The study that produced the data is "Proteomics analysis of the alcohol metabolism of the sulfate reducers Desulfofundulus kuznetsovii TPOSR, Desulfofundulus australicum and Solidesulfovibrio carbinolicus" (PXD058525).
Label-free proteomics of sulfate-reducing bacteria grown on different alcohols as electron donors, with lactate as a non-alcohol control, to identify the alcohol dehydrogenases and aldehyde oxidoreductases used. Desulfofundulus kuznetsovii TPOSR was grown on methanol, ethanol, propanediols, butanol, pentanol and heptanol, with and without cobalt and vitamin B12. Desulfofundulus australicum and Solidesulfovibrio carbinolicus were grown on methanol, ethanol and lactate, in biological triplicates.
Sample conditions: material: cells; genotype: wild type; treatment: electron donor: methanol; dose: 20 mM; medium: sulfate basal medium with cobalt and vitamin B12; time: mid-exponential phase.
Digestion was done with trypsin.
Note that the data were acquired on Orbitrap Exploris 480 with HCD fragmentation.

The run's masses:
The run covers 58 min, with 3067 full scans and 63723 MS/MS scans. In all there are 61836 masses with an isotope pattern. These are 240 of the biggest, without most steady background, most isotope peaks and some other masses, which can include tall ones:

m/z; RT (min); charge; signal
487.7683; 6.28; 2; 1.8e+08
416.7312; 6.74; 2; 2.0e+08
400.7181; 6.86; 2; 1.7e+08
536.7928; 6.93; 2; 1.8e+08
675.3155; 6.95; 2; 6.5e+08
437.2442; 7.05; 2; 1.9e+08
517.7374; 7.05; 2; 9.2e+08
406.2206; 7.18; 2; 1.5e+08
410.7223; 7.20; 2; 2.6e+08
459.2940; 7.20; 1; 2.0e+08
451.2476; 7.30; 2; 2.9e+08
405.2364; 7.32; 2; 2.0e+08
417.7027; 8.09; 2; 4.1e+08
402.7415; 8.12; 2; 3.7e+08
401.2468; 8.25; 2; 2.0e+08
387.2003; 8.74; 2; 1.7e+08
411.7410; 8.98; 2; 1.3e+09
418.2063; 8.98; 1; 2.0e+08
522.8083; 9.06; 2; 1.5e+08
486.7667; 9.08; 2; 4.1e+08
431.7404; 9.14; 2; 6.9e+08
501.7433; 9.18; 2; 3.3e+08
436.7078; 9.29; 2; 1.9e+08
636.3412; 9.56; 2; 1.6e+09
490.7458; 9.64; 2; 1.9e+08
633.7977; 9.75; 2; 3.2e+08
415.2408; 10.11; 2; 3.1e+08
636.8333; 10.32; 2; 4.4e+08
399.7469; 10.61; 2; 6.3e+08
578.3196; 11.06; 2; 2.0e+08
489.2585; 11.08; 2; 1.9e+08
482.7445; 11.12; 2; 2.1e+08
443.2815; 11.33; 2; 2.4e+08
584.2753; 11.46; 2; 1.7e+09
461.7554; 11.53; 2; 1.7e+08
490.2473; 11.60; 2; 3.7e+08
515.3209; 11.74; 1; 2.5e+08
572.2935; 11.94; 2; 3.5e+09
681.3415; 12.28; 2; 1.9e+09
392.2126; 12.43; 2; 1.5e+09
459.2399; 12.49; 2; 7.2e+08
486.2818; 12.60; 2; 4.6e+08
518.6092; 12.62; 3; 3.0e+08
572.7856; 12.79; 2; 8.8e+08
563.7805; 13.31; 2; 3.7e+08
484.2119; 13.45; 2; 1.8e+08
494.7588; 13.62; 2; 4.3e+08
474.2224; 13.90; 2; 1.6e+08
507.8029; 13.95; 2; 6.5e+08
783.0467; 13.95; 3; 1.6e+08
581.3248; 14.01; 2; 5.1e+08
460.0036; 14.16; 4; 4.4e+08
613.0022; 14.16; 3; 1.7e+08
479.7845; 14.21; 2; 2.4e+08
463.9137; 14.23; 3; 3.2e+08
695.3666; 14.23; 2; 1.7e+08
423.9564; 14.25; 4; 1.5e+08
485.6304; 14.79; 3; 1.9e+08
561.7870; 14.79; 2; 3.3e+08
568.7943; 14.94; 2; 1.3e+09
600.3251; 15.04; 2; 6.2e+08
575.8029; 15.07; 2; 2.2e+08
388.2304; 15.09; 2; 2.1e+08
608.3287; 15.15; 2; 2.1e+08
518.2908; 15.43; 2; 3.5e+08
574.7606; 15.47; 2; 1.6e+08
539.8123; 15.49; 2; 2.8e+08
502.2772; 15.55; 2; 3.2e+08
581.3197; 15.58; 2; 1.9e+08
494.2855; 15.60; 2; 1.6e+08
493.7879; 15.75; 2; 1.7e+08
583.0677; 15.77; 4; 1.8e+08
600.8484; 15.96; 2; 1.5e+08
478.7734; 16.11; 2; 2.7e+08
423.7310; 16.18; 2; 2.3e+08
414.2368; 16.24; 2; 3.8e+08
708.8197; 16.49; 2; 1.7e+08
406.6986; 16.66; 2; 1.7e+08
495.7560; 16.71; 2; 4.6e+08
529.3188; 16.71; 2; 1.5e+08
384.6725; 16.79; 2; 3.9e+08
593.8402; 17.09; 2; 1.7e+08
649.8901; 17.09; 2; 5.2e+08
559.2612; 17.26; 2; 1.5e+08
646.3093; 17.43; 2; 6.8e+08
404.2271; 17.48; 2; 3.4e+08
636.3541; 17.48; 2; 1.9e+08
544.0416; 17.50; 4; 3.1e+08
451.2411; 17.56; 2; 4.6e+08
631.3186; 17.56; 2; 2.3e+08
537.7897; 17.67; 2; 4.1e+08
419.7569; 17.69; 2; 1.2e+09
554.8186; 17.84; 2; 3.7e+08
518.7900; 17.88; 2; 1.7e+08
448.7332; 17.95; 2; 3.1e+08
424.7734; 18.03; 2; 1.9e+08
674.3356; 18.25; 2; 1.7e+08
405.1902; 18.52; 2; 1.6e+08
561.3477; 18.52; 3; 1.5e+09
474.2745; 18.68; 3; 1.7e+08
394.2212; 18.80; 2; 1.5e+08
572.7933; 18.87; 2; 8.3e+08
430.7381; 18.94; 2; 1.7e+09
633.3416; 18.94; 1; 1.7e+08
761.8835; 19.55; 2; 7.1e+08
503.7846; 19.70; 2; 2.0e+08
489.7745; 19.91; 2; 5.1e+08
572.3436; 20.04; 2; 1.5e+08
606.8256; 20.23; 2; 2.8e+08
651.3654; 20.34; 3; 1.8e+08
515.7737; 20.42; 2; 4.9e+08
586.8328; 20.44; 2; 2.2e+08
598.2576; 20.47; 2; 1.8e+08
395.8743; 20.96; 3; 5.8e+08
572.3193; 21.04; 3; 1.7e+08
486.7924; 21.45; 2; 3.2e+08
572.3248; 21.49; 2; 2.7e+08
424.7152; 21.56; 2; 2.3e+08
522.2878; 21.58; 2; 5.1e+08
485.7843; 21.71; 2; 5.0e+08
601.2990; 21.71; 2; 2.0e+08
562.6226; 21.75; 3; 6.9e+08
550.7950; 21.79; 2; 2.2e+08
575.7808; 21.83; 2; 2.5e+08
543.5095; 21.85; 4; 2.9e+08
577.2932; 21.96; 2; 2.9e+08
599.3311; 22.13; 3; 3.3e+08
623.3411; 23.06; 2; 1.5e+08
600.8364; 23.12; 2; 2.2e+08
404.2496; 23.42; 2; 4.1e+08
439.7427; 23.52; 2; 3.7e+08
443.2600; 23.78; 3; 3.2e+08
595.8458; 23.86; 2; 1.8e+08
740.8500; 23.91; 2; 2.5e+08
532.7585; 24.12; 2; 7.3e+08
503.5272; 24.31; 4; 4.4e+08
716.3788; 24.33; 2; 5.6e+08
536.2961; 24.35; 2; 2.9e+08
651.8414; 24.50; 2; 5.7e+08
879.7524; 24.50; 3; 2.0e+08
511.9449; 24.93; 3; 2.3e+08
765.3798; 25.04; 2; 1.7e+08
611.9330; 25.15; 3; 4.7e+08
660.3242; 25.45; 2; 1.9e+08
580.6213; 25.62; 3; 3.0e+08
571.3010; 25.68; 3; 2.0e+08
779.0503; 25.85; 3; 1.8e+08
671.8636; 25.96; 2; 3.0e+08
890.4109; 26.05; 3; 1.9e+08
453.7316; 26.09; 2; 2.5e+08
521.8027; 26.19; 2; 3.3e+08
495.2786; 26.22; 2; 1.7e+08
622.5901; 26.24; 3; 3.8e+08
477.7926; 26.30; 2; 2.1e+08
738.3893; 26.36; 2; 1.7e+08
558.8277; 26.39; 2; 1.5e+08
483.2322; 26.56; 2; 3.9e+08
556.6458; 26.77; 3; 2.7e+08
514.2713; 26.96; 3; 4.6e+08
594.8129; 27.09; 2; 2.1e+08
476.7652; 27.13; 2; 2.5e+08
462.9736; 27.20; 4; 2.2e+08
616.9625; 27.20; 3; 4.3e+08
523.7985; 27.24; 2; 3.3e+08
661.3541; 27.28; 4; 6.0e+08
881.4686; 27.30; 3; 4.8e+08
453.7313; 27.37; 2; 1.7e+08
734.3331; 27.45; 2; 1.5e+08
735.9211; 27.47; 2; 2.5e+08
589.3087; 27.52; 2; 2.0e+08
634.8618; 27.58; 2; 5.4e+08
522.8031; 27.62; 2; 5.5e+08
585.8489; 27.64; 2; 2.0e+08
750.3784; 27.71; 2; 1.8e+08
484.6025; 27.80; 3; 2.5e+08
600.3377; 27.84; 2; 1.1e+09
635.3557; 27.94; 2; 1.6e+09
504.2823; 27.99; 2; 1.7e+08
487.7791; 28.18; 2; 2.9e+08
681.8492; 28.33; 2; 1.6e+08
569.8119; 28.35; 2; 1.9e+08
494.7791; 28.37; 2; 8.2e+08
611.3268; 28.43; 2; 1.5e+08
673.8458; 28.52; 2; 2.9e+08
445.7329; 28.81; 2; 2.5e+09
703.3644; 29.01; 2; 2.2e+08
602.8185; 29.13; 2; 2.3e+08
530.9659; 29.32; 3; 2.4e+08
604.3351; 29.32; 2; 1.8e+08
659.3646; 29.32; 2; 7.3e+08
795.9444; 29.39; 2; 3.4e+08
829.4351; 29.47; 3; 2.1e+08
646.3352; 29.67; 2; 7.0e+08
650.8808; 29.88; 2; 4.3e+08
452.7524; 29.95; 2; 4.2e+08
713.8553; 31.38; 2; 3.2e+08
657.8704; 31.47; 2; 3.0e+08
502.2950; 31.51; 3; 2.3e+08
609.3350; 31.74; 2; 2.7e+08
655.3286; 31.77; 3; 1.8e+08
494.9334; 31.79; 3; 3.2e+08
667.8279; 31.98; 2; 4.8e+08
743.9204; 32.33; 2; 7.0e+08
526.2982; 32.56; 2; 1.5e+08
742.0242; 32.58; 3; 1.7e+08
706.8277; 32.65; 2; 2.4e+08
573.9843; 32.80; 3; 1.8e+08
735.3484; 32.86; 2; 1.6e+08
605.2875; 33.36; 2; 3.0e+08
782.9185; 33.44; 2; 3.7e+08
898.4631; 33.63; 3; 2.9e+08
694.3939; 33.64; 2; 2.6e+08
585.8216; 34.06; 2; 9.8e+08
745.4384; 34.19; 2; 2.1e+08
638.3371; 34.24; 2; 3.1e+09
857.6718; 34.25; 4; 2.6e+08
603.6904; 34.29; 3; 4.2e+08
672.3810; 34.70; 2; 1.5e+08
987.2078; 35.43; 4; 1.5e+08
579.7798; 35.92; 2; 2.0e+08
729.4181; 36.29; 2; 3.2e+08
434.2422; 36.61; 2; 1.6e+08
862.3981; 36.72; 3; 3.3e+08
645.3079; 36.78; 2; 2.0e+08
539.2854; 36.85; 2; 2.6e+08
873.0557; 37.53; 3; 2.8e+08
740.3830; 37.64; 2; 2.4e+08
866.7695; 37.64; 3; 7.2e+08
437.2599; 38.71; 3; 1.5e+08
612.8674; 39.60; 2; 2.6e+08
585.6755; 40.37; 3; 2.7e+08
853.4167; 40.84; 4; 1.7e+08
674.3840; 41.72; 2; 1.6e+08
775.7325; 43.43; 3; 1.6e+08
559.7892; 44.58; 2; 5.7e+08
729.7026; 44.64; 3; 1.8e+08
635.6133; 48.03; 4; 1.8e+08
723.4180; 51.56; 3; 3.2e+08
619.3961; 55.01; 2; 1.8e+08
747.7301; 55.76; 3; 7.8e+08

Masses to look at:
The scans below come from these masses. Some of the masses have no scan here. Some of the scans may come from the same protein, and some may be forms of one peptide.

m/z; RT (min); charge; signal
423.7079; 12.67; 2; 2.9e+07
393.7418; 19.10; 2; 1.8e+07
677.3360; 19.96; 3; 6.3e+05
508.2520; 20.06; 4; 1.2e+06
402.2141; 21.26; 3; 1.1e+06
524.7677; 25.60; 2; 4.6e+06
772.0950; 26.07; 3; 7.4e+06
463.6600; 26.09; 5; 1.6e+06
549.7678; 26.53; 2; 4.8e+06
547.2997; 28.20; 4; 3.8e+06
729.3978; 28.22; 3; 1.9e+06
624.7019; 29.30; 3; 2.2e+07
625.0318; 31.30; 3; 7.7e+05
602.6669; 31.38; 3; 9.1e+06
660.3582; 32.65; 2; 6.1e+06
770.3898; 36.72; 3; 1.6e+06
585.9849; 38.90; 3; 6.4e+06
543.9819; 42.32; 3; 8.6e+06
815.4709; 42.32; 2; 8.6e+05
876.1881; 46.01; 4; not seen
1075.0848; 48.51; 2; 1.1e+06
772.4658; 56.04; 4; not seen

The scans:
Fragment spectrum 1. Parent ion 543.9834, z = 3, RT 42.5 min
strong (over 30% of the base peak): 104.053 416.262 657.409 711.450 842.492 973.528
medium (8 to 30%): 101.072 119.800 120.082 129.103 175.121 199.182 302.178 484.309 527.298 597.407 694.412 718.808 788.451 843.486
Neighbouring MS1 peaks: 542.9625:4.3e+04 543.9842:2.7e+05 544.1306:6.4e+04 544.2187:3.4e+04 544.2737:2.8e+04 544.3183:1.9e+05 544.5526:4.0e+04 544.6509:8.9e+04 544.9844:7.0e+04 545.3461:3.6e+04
Ranked matches:
1) KIEILNMMLQGALR [secure]
Source protein: ATP phosphoribosyltransferase (hisG, A0A4P6HH31, Solidesulfovibrio carbinolicus)
Peak labels: immonium Q at 101.072; immonium M at 104.053; y1 at 175.121; y4 at 416.262; b4 at 484.309; y5-NH3 at 527.298; b5 at 597.407; y6 at 657.409; b6-NH3 at 694.412; b6 at 711.450; y7 at 788.451; b7 at 842.492; b8 at 973.528

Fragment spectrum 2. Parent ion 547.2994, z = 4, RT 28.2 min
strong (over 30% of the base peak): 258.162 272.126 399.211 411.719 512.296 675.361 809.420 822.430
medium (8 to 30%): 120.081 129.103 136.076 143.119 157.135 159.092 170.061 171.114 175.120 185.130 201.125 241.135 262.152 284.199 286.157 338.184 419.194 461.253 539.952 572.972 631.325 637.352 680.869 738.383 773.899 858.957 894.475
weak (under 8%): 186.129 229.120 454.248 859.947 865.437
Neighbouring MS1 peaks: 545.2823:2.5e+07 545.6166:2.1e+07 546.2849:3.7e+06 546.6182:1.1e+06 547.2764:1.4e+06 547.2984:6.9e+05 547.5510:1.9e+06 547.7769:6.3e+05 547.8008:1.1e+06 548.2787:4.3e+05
Ranked matches:
1) WVLAVAADSPYKRPEDLAGK [probable]
Source protein: ATP phosphoribosyltransferase (hisG, A0A4P6HH31, Solidesulfovibrio carbinolicus)
Peak labels: y1-H2O at 129.103; immonium Y at 136.076; immonium W at 159.092; a2 at 258.162; int VLA at 284.199; b2 at 286.157; y12 3+ at 454.248; y15 3+ at 539.952; y16 3+ at 572.972; y11 2+ at 637.352; y12 2+ at 680.869; y13 2+ at 738.383; y14 2+ at 773.899; y15 2+ at 809.420; y16 2+ at 858.957; y17 2+ at 894.475

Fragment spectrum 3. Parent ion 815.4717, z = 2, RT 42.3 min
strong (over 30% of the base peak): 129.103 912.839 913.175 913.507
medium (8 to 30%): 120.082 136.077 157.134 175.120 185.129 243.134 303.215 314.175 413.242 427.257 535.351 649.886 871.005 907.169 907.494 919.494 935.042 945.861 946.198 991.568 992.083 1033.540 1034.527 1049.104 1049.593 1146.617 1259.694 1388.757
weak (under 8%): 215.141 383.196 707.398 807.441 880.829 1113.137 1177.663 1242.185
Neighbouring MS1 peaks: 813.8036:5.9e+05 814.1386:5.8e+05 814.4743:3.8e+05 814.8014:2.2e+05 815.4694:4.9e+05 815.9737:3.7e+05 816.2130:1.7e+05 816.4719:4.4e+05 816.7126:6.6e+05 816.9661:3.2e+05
Ranked matches:
1) KIEILNMMLQGALR [probable]
Source protein: ATP phosphoribosyltransferase (hisG, A0A4P6HH31, Solidesulfovibrio carbinolicus)
Peak labels: y1 at 175.120; b7-NH3 2+ at 413.242; y8 at 919.494; y9 at 1033.540; y10 at 1146.617; y11 at 1259.694; y12 at 1388.757

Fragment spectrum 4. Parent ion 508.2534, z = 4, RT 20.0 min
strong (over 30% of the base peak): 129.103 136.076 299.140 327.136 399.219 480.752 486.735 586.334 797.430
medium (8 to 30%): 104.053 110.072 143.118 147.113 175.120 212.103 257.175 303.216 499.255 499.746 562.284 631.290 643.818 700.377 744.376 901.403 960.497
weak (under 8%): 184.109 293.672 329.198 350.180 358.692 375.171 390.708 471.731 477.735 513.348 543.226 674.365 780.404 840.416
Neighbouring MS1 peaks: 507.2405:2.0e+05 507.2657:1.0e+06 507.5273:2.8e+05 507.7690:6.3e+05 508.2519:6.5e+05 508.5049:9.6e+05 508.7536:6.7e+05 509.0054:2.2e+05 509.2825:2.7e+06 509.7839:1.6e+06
Ranked matches:
1) MKDAQGIYYYPNPADKR [secure]
Source protein: Uncharacterized protein (C3Y92_18710, A0A4P6HQS7, Solidesulfovibrio carbinolicus)
Peak labels: immonium M at 104.053; immonium Y at 136.076; y1 at 175.120; int PN-CO at 184.109; int PN at 212.103; y5 2+ at 293.672; int YY-CO at 299.140; y2 at 303.216; int YY at 327.136; b3 at 375.171; y7-NH3 2+ at 390.708; y7 2+ at 399.219; y8 2+ at 480.752; y9 2+ at 562.284; y5 at 586.334; b6 at 631.290; y10 2+ at 643.818; y6 at 700.377; b7 at 744.376; y7-NH3 at 780.404; y7 at 797.430; y8 at 960.497

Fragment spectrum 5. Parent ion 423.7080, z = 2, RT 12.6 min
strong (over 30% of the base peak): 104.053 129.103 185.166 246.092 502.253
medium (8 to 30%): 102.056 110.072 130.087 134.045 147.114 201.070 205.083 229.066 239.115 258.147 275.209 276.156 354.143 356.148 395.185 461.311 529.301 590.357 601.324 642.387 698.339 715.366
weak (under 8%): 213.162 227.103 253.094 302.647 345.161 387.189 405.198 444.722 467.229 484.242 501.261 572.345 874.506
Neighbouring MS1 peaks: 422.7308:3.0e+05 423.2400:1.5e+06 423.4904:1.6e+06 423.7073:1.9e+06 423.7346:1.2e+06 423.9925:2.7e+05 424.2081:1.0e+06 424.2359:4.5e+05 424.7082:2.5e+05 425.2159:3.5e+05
Ranked matches:
1) MNVPEEK [secure]
Source protein: ATP phosphoribosyltransferase (hisG, A0A4P6HH31, Solidesulfovibrio carbinolicus)
Peak labels: immonium E at 102.056; immonium M at 104.053; y1-H2O at 129.103; y1-NH3 at 130.087; y1 at 147.114; int PE at 227.103; b2-NH3 at 229.066; b2 at 246.092; y2-H2O at 258.147; y2 at 276.156; b3 at 345.161; int PEE at 356.148; y3-H2O at 387.189; y3 at 405.198; y4-H2O at 484.242; y4 at 502.253; y5 at 601.324; y6-NH3 at 698.339; y6 at 715.366

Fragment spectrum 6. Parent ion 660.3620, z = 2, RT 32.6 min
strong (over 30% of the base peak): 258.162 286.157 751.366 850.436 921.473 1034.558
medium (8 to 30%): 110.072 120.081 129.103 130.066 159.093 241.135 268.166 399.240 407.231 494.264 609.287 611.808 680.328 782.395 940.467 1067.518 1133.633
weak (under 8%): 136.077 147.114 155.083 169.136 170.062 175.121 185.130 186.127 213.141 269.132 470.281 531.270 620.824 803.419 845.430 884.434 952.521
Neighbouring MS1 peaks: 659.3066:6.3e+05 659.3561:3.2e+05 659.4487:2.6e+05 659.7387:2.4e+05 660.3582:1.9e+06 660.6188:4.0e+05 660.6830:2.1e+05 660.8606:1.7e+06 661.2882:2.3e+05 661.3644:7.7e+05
Ranked matches:
1) WVLAVAADSPYK [probable]
Source protein: ATP phosphoribosyltransferase (hisG, A0A4P6HH31, Solidesulfovibrio carbinolicus)
Peak labels: y1-H2O at 129.103; immonium Y at 136.077; y1 at 147.114; immonium W at 159.093; int LA at 185.130; a2 at 258.162; b2 at 286.157; b3 at 399.240; y3 at 407.231; b4 at 470.281; y4 at 494.264; y5 at 609.287; y6 at 680.328; y7 at 751.366; y8 at 850.436; y9 at 921.473; y10 at 1034.558; y11 at 1133.633

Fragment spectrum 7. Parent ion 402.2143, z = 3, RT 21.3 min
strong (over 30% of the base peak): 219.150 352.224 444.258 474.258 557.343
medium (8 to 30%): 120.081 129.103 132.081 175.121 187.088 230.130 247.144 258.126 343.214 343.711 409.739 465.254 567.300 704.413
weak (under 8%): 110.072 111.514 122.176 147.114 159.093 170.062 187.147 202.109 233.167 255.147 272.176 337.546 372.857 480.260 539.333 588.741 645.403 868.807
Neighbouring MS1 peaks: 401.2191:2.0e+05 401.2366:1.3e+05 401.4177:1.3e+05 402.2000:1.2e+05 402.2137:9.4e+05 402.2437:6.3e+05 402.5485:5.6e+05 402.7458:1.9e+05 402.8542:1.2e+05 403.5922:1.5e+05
Ranked matches:
1) AWEDPFKRR [secure]
Source protein: ATP phosphoribosyltransferase (hisG, A0A4P6HH31, Solidesulfovibrio carbinolicus)
Peak labels: immonium F at 120.081; immonium W at 159.093; y1 at 175.121; a2 at 230.130; b2 at 258.126; y5-NH3 2+ at 343.711; y5 2+ at 352.224; y6 2+ at 409.739; y7-H2O 2+ at 465.254; y7 2+ at 474.258; y8 2+ at 567.300

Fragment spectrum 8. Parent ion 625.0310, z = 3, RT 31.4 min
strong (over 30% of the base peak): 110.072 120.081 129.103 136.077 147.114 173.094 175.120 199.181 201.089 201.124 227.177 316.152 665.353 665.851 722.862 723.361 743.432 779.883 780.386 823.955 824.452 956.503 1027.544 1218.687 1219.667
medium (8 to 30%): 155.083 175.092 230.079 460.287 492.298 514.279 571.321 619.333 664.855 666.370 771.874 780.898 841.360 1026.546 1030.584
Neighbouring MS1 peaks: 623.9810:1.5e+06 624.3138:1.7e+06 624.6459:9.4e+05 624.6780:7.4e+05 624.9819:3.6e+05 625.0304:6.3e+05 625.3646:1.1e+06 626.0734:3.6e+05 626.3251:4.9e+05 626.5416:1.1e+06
Ranked matches:
1) IISDLLSTN[+0.9840]TQLIANKK [uncertain]
2) IISDLLSTNTQ[+0.9840]LIANKK [outside chance]
Source protein: ATP phosphoribosyltransferase (hisG, A0A4P6HH31, Solidesulfovibrio carbinolicus), if the peptide is right
Peak labels (best match): y1-H2O at 129.103; y1 at 147.114; a2 at 199.181; b2 at 227.177; int ISD at 316.152; y4 at 460.287; y12 2+ at 666.370; y15 2+ at 823.955; y15 2+ iso1 at 824.452; y9 at 1030.584; y11 at 1218.687

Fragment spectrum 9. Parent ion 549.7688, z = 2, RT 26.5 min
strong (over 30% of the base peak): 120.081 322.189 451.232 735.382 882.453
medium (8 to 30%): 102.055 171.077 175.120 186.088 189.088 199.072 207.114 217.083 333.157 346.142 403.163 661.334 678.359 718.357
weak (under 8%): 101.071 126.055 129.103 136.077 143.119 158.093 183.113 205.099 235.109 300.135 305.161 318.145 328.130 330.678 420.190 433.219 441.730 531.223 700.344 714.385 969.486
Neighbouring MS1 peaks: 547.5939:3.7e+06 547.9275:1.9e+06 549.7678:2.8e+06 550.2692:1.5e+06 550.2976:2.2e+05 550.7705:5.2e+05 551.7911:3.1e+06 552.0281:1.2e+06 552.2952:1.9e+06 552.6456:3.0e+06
Ranked matches:
1) ESFGQVEFR [secure]
Source protein: Uncharacterized protein (C3Y92_18710, A0A4P6HQS7, Solidesulfovibrio carbinolicus)
Peak labels: immonium Q at 101.071; a1 at 102.055; immonium F at 120.081; y1-NH3 at 158.093; y1 at 175.120; int GQ at 186.088; a2 at 189.088; b2-H2O at 199.072; int FG at 205.099; int SF-CO at 207.114; b2 at 217.083; int SF at 235.109; y2-NH3 at 305.161; y2 at 322.189; y5-H2O 2+ at 330.678; int FGQ at 333.157; b3-H2O at 346.142; b4-H2O at 403.163; int SFGQ at 420.190; y3-H2O at 433.219; y7 2+ at 441.730; y3 at 451.232; b5-H2O at 531.223; y5-NH3 at 661.334; y5 at 678.359; y6-NH3 at 718.357; y6 at 735.382; y7 at 882.453; y8 at 969.486

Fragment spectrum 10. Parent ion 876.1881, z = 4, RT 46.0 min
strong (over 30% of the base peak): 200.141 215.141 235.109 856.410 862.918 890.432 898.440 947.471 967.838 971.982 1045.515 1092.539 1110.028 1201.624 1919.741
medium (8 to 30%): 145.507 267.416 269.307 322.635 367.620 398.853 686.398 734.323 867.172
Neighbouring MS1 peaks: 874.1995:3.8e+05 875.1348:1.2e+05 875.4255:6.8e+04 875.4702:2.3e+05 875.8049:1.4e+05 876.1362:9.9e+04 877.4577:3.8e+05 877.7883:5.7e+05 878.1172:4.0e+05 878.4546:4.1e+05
Ranked matches: unidentified

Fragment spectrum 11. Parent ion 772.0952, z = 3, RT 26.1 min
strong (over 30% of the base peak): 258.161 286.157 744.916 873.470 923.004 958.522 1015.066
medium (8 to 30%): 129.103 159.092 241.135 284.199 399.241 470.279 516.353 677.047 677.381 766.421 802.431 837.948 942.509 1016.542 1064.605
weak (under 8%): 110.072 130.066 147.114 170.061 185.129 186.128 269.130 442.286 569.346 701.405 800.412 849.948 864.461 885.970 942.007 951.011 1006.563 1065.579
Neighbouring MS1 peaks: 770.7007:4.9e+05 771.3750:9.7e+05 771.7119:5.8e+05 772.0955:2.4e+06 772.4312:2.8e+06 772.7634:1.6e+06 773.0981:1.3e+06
Compared with scan 2, this peptide measures about 128.10 Da heavier. Recurring here: scan 2's b2. Shifted by that mass, divided by the ion's charge: that scan's y11 2+ to 701.405 (y12 2+ here), y12 2+ to 744.916 (y13 2+ here), y13 2+ to 802.431 (y14 2+ here), y14 2+ to 837.948 (y15 2+ here), y15 2+ to 873.470 (y16 2+ here).
Ranked matches:
1) WVLAVAADSPYKRPEDLAGKK [secure]
Source protein: ATP phosphoribosyltransferase (hisG, A0A4P6HH31, Solidesulfovibrio carbinolicus)
Peak labels: y1-H2O at 129.103; y1 at 147.114; immonium W at 159.092; int LA at 185.129; a2 at 258.161; int VLA at 284.199; b2 at 286.157; b3 at 399.241; a4 at 442.286; b4 at 470.279; y5 at 516.353; b5 at 569.346; y19 3+ at 677.047; y19 3+ iso1 at 677.381; y12 2+ at 701.405; y13 2+ at 744.916; precursor-NH3 3+ at 766.421; y14 2+ at 802.431; y15 2+ at 837.948; y16-H2O 2+ at 864.461; y16 2+ at 873.470; y17 2+ at 923.004; y18 2+ at 958.522; y19 2+ at 1015.066; y20 2+ at 1064.605

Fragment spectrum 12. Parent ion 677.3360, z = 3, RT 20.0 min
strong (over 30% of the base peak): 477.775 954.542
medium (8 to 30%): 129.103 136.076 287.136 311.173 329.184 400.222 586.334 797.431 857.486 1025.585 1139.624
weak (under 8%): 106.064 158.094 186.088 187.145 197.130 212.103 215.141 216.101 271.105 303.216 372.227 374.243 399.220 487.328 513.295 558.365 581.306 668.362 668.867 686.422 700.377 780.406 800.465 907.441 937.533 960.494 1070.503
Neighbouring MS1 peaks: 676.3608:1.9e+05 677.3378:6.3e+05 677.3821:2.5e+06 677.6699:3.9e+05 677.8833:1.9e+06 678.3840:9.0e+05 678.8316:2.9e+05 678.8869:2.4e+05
Same neutral mass as scan 4, in a different charge state and at about the same time. Recurring here: that scan's y2, y5, y6, y7, y7 2+ and y8.
Ranked matches:
1) MKDAQGIYYYPNPADKR [probable]
Source protein: Uncharacterized protein (C3Y92_18710, A0A4P6HQS7, Solidesulfovibrio carbinolicus)
Peak labels: immonium Y at 136.076; y1-NH3 at 158.094; y2 at 303.216; y7 2+ at 399.220; y5 at 586.334; y6 at 700.377; y7-NH3 at 780.406; y7 at 797.431; b8 at 907.441; y8 at 960.494; b9 at 1070.503
Probably co-isolated: LTNAPGNGAAIGGLK/2 at m/z 677.38, with b2 at 215.141; b3 at 329.184; y4 at 374.243; b4 at 400.222; y5 at 487.328; y6 at 558.365; y8 at 686.422; y9 at 800.465; y10 at 857.486; y11 at 954.542; y12 at 1025.585; y13 at 1139.624

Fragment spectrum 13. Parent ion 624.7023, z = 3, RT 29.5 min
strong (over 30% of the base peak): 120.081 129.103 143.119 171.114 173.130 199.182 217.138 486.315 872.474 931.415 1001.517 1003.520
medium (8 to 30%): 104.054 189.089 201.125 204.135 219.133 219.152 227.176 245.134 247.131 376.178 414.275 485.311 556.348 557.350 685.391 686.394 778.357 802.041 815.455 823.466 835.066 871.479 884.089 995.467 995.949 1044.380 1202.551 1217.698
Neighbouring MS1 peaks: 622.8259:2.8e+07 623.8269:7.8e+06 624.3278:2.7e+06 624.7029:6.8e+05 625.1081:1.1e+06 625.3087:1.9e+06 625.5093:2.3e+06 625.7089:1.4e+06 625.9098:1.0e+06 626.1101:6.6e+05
Ranked matches:
1) IISDLLSTNTQLIANKK [uncertain]
Source protein: ATP phosphoribosyltransferase (hisG, A0A4P6HH31, Solidesulfovibrio carbinolicus), if the peptide is right
Peak labels: y1-H2O at 129.103; a2 at 199.182; b2 at 227.176; y5-NH3 at 556.348; y15 2+ at 823.466; y16-NH3 2+ at 871.479; y11 at 1217.698

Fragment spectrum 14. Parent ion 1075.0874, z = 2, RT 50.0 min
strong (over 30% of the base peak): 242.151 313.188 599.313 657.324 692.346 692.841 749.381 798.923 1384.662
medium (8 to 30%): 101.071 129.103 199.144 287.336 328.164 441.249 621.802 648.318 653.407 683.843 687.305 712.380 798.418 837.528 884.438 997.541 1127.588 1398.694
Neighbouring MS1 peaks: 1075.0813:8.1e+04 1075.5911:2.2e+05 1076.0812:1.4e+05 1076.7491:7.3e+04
Ranked matches:
1) GAGAEALSINGQRIVAHSEIR [uncertain]
Source protein: Uncharacterized conserved protein YlxW, UPF0749 family (SAMN02745219_00643, A0A1M6CE27, Desulfofundulus thermosubterraneus), if the peptide is right
Peak labels: a2 at 101.071; b8 at 657.324; y6 at 712.380; b10 at 884.438

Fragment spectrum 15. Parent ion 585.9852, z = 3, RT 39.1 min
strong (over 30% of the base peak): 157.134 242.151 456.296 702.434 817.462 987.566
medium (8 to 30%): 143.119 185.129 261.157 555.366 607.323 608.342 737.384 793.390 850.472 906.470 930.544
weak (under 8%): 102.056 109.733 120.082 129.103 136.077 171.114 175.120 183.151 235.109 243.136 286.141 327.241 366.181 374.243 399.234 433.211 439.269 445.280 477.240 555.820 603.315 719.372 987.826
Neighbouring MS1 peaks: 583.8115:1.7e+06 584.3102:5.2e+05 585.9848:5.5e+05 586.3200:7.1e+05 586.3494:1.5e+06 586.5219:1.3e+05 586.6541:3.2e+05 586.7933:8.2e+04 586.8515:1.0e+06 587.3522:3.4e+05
Ranked matches:
1) LHDLGAEGIIEYALNK [secure]
Source protein: ATP phosphoribosyltransferase (hisG, A0A4P6HH31, Solidesulfovibrio carbinolicus)
Peak labels: immonium E at 102.056; y1-H2O at 129.103; immonium Y at 136.077; y2 at 261.157; int DLG at 286.141; b3 at 366.181; y3 at 374.243; y4 at 445.280; int IEYA at 477.240; b6 at 607.323; y5 at 608.342; y6-H2O at 719.372; y6 at 737.384; b8 at 793.390; y7 at 850.472; b9 at 906.470
Probably co-isolated: ALGLDFVPLAR/2 at m/z 586.35, with y1 at 175.120; b2 at 185.129; b3 at 242.151; y4 at 456.296; y5 at 555.366; y6 at 702.434; y7 at 817.462; y8 at 930.544; y9 at 987.566

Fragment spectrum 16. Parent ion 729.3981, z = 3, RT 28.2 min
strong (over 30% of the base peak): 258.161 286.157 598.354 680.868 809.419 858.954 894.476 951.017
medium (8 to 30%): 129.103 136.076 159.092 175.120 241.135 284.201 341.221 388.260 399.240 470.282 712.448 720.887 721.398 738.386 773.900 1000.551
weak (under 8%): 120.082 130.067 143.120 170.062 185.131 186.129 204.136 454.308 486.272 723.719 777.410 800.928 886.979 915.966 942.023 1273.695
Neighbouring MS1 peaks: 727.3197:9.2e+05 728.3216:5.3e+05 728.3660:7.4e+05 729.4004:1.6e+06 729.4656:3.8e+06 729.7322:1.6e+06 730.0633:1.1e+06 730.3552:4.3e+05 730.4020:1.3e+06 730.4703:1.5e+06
Same neutral mass as scan 2, in a different charge state and at about the same time. Shared peaks include that scan's b2, y12 2+, y13 2+, y14 2+, y15 2+, y16 2+ and y17 2+.
Ranked matches:
1) WVLAVAADSPYKRPEDLAGK [secure]
Source protein: ATP phosphoribosyltransferase (hisG, A0A4P6HH31, Solidesulfovibrio carbinolicus)
Peak labels: y1-H2O at 129.103; immonium Y at 136.076; immonium W at 159.092; int LA at 185.131; y2 at 204.136; a2 at 258.161; int VLA at 284.201; b2 at 286.157; y4 at 388.260; b3 at 399.240; b4 at 470.282; y12 2+ at 680.868; b13-NH3 2+ at 720.887; precursor-NH3 3+ at 723.719; y13 2+ at 738.386; y14 2+ at 773.900; y15 2+ at 809.419; y16 2+ at 858.954; y17 2+ at 894.476; y18-H2O 2+ at 942.023; y18 2+ at 951.017; y19 2+ at 1000.551; y11 at 1273.695

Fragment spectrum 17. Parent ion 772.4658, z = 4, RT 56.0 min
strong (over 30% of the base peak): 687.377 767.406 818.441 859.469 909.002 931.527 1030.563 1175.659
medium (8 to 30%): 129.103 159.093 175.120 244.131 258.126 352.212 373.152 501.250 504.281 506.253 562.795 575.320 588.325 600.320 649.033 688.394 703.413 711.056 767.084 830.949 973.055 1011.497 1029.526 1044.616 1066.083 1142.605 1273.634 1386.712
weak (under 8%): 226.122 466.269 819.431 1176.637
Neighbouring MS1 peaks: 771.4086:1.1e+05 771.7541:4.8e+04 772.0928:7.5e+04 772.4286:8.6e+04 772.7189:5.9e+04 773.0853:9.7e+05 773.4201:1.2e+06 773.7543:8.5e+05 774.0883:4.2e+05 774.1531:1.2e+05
Ranked matches: no confident match
Several fragments fit a peptide of similar m/z: WADKVGGDISIMLLDKASLER/3 at m/z 773.08, with y1 at 175.120; b3 at 373.152; y4 at 504.281; y6 at 703.413; y7 at 818.441; y8 at 931.527; b13 at 1386.712

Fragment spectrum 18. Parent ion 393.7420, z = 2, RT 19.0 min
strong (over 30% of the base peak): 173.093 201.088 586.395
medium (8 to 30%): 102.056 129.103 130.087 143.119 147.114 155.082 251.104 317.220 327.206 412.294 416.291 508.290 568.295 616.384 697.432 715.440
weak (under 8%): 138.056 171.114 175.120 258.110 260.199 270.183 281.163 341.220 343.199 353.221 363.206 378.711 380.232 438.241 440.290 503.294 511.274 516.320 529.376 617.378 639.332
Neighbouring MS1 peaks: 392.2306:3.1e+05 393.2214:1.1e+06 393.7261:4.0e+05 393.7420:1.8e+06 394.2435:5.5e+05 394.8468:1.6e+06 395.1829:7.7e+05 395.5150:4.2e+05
Ranked matches:
1) AEGLVGLK [secure]
Source protein: ATP phosphoribosyltransferase (hisG, A0A4P6HH31, Solidesulfovibrio carbinolicus)
Peak labels: immonium E at 102.056; y1-H2O at 129.103; y1-NH3 at 130.087; int GL-CO at 143.119; y1 at 147.114; int GL at 171.114; a2 at 173.093; b2 at 201.088; b3 at 258.110; y2 at 260.199; int GLV at 270.183; y3 at 317.220; int GLVG at 327.206; y4 at 416.291; y5 at 529.376; y6 at 586.395; y7-H2O at 697.432; y7 at 715.440

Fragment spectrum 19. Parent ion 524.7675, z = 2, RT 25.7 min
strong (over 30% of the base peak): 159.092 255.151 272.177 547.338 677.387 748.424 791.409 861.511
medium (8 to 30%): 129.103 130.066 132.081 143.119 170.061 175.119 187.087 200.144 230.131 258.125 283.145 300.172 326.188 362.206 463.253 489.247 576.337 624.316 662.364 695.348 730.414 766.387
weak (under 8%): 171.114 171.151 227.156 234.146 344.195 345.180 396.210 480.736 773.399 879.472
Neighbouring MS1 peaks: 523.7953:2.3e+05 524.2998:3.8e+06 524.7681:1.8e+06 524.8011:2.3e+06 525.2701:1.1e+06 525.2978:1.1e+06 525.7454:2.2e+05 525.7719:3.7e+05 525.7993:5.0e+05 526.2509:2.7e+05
Relative to scan 7, the neutral mass is about 156.10 Da lighter. The peaks in common include that scan's b2 and y1. Shifted by that mass, divided by the ion's charge: scan 7's y7 2+ to 396.210 (y6 2+ here), y8 2+ to 489.247 (y7 2+ here).
Ranked matches:
1) AWEDPFKR [secure]
Source protein: ATP phosphoribosyltransferase (hisG, A0A4P6HH31, Solidesulfovibrio carbinolicus)
Peak labels: immonium W at 159.092; y1 at 175.119; a2 at 230.131; b2 at 258.125; y6 2+ at 396.210; y7-NH3 2+ at 480.736; y7 2+ at 489.247; y4 at 547.338; y5 at 662.364; y6-H2O at 773.399; y6 at 791.409
Probably co-isolated: WLATLTQSK/2 at m/z 524.30, with y2 at 234.146; b2 at 300.172; y3 at 362.206; y4 at 463.253; y5 at 576.337; y6 at 677.387; y7 at 748.424; y8 at 861.511

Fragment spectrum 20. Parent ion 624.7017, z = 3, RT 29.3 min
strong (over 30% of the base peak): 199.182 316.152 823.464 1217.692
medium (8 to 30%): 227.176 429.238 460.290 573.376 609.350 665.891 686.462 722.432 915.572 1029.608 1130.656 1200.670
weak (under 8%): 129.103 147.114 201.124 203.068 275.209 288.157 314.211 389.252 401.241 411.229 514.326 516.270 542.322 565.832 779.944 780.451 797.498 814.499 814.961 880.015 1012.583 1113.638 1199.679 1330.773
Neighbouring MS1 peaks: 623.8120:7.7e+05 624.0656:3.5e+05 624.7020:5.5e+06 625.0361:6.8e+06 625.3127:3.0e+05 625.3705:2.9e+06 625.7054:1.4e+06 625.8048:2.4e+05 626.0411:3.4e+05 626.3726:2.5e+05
Ranked matches:
1) IISDLLSTNTQLIANKK [secure]
Source protein: ATP phosphoribosyltransferase (hisG, A0A4P6HH31, Solidesulfovibrio carbinolicus)
Peak labels: y1-H2O at 129.103; y1 at 147.114; a2 at 199.182; int IS at 201.124; int SD at 203.068; b2 at 227.176; y2 at 275.209; b3 at 314.211; int ISD at 316.152; y3 at 389.252; a4 at 401.241; b4-H2O at 411.229; b4 at 429.238; y4 at 460.290; a5 at 514.326; b5 at 542.322; y10 2+ at 565.832; y5 at 573.376; y11 2+ at 609.350; y12 2+ at 665.891; y6 at 686.462; y13 2+ at 722.432; y14 2+ at 779.944; y14 2+ iso1 at 780.451; y7-NH3 at 797.498; y15-NH3 2+ at 814.961; y15 2+ at 823.464; y16 2+ at 880.015; y8 at 915.572; y9-NH3 at 1012.583; y9 at 1029.608; y10-NH3 at 1113.638; y10 at 1130.656; y11-H2O at 1199.679; y11-NH3 at 1200.670; y11 at 1217.692; y12 at 1330.773

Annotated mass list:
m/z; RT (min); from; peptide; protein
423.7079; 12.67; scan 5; MNVPEEK; hisG
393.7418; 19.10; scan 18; AEGLVGLK; hisG
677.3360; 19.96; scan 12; MKDAQGIYYYPNPADKR; Uncharacterized protein (A0A4P6HQS7)
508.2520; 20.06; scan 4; MKDAQGIYYYPNPADKR; Uncharacterized protein (A0A4P6HQS7)
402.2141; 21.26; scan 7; AWEDPFKRR; hisG
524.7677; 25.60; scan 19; AWEDPFKR; hisG
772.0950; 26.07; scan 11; WVLAVAADSPYKRPEDLAGKK; hisG
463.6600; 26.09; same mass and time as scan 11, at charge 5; WVLAVAADSPYKRPEDLAGKK; hisG
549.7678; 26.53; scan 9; ESFGQVEFR; Uncharacterized protein (A0A4P6HQS7)
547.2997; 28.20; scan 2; WVLAVAADSPYKRPEDLAGK; hisG
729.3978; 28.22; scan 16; WVLAVAADSPYKRPEDLAGK; hisG
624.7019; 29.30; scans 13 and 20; IISDLLSTNTQLIANKK; hisG
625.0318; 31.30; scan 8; IISDLLSTN[+0.9840]TQLIANKK (uncertain); hisG, if the peptide is right
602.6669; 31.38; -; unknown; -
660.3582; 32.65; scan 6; WVLAVAADSPYK; hisG
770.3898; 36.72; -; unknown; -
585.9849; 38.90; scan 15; LHDLGAEGIIEYALNK; hisG
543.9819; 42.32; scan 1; KIEILNMMLQGALR; hisG
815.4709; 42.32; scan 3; KIEILNMMLQGALR; hisG
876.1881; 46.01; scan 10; unknown; -
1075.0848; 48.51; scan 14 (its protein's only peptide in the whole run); GAGAEALSINGQRIVAHSEIR (uncertain); Uncharacterized conserved protein YlxW, UPF0749 family (A0A1M6CE27), if the peptide is right (rests on one peptide)
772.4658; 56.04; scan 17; unknown; -

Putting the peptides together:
- Scans 1, 2, 3, 5, 6, 7, 11, 15, 16, 18, 19 and 20: 10 peptides of ATP phosphoribosyltransferase (hisG, A0A4P6HH31, Solidesulfovibrio carbinolicus). These scans cover residues 101-121, 179-233 and 276-291 of its 293 residues. Scans 8 and 13 may belong here too.
- Scans 4, 9 and 12: 2 peptides of Uncharacterized protein (C3Y92_18710, A0A4P6HQS7, Solidesulfovibrio carbinolicus). These scans cover residues 1-17 and 24-32 of its 86 residues.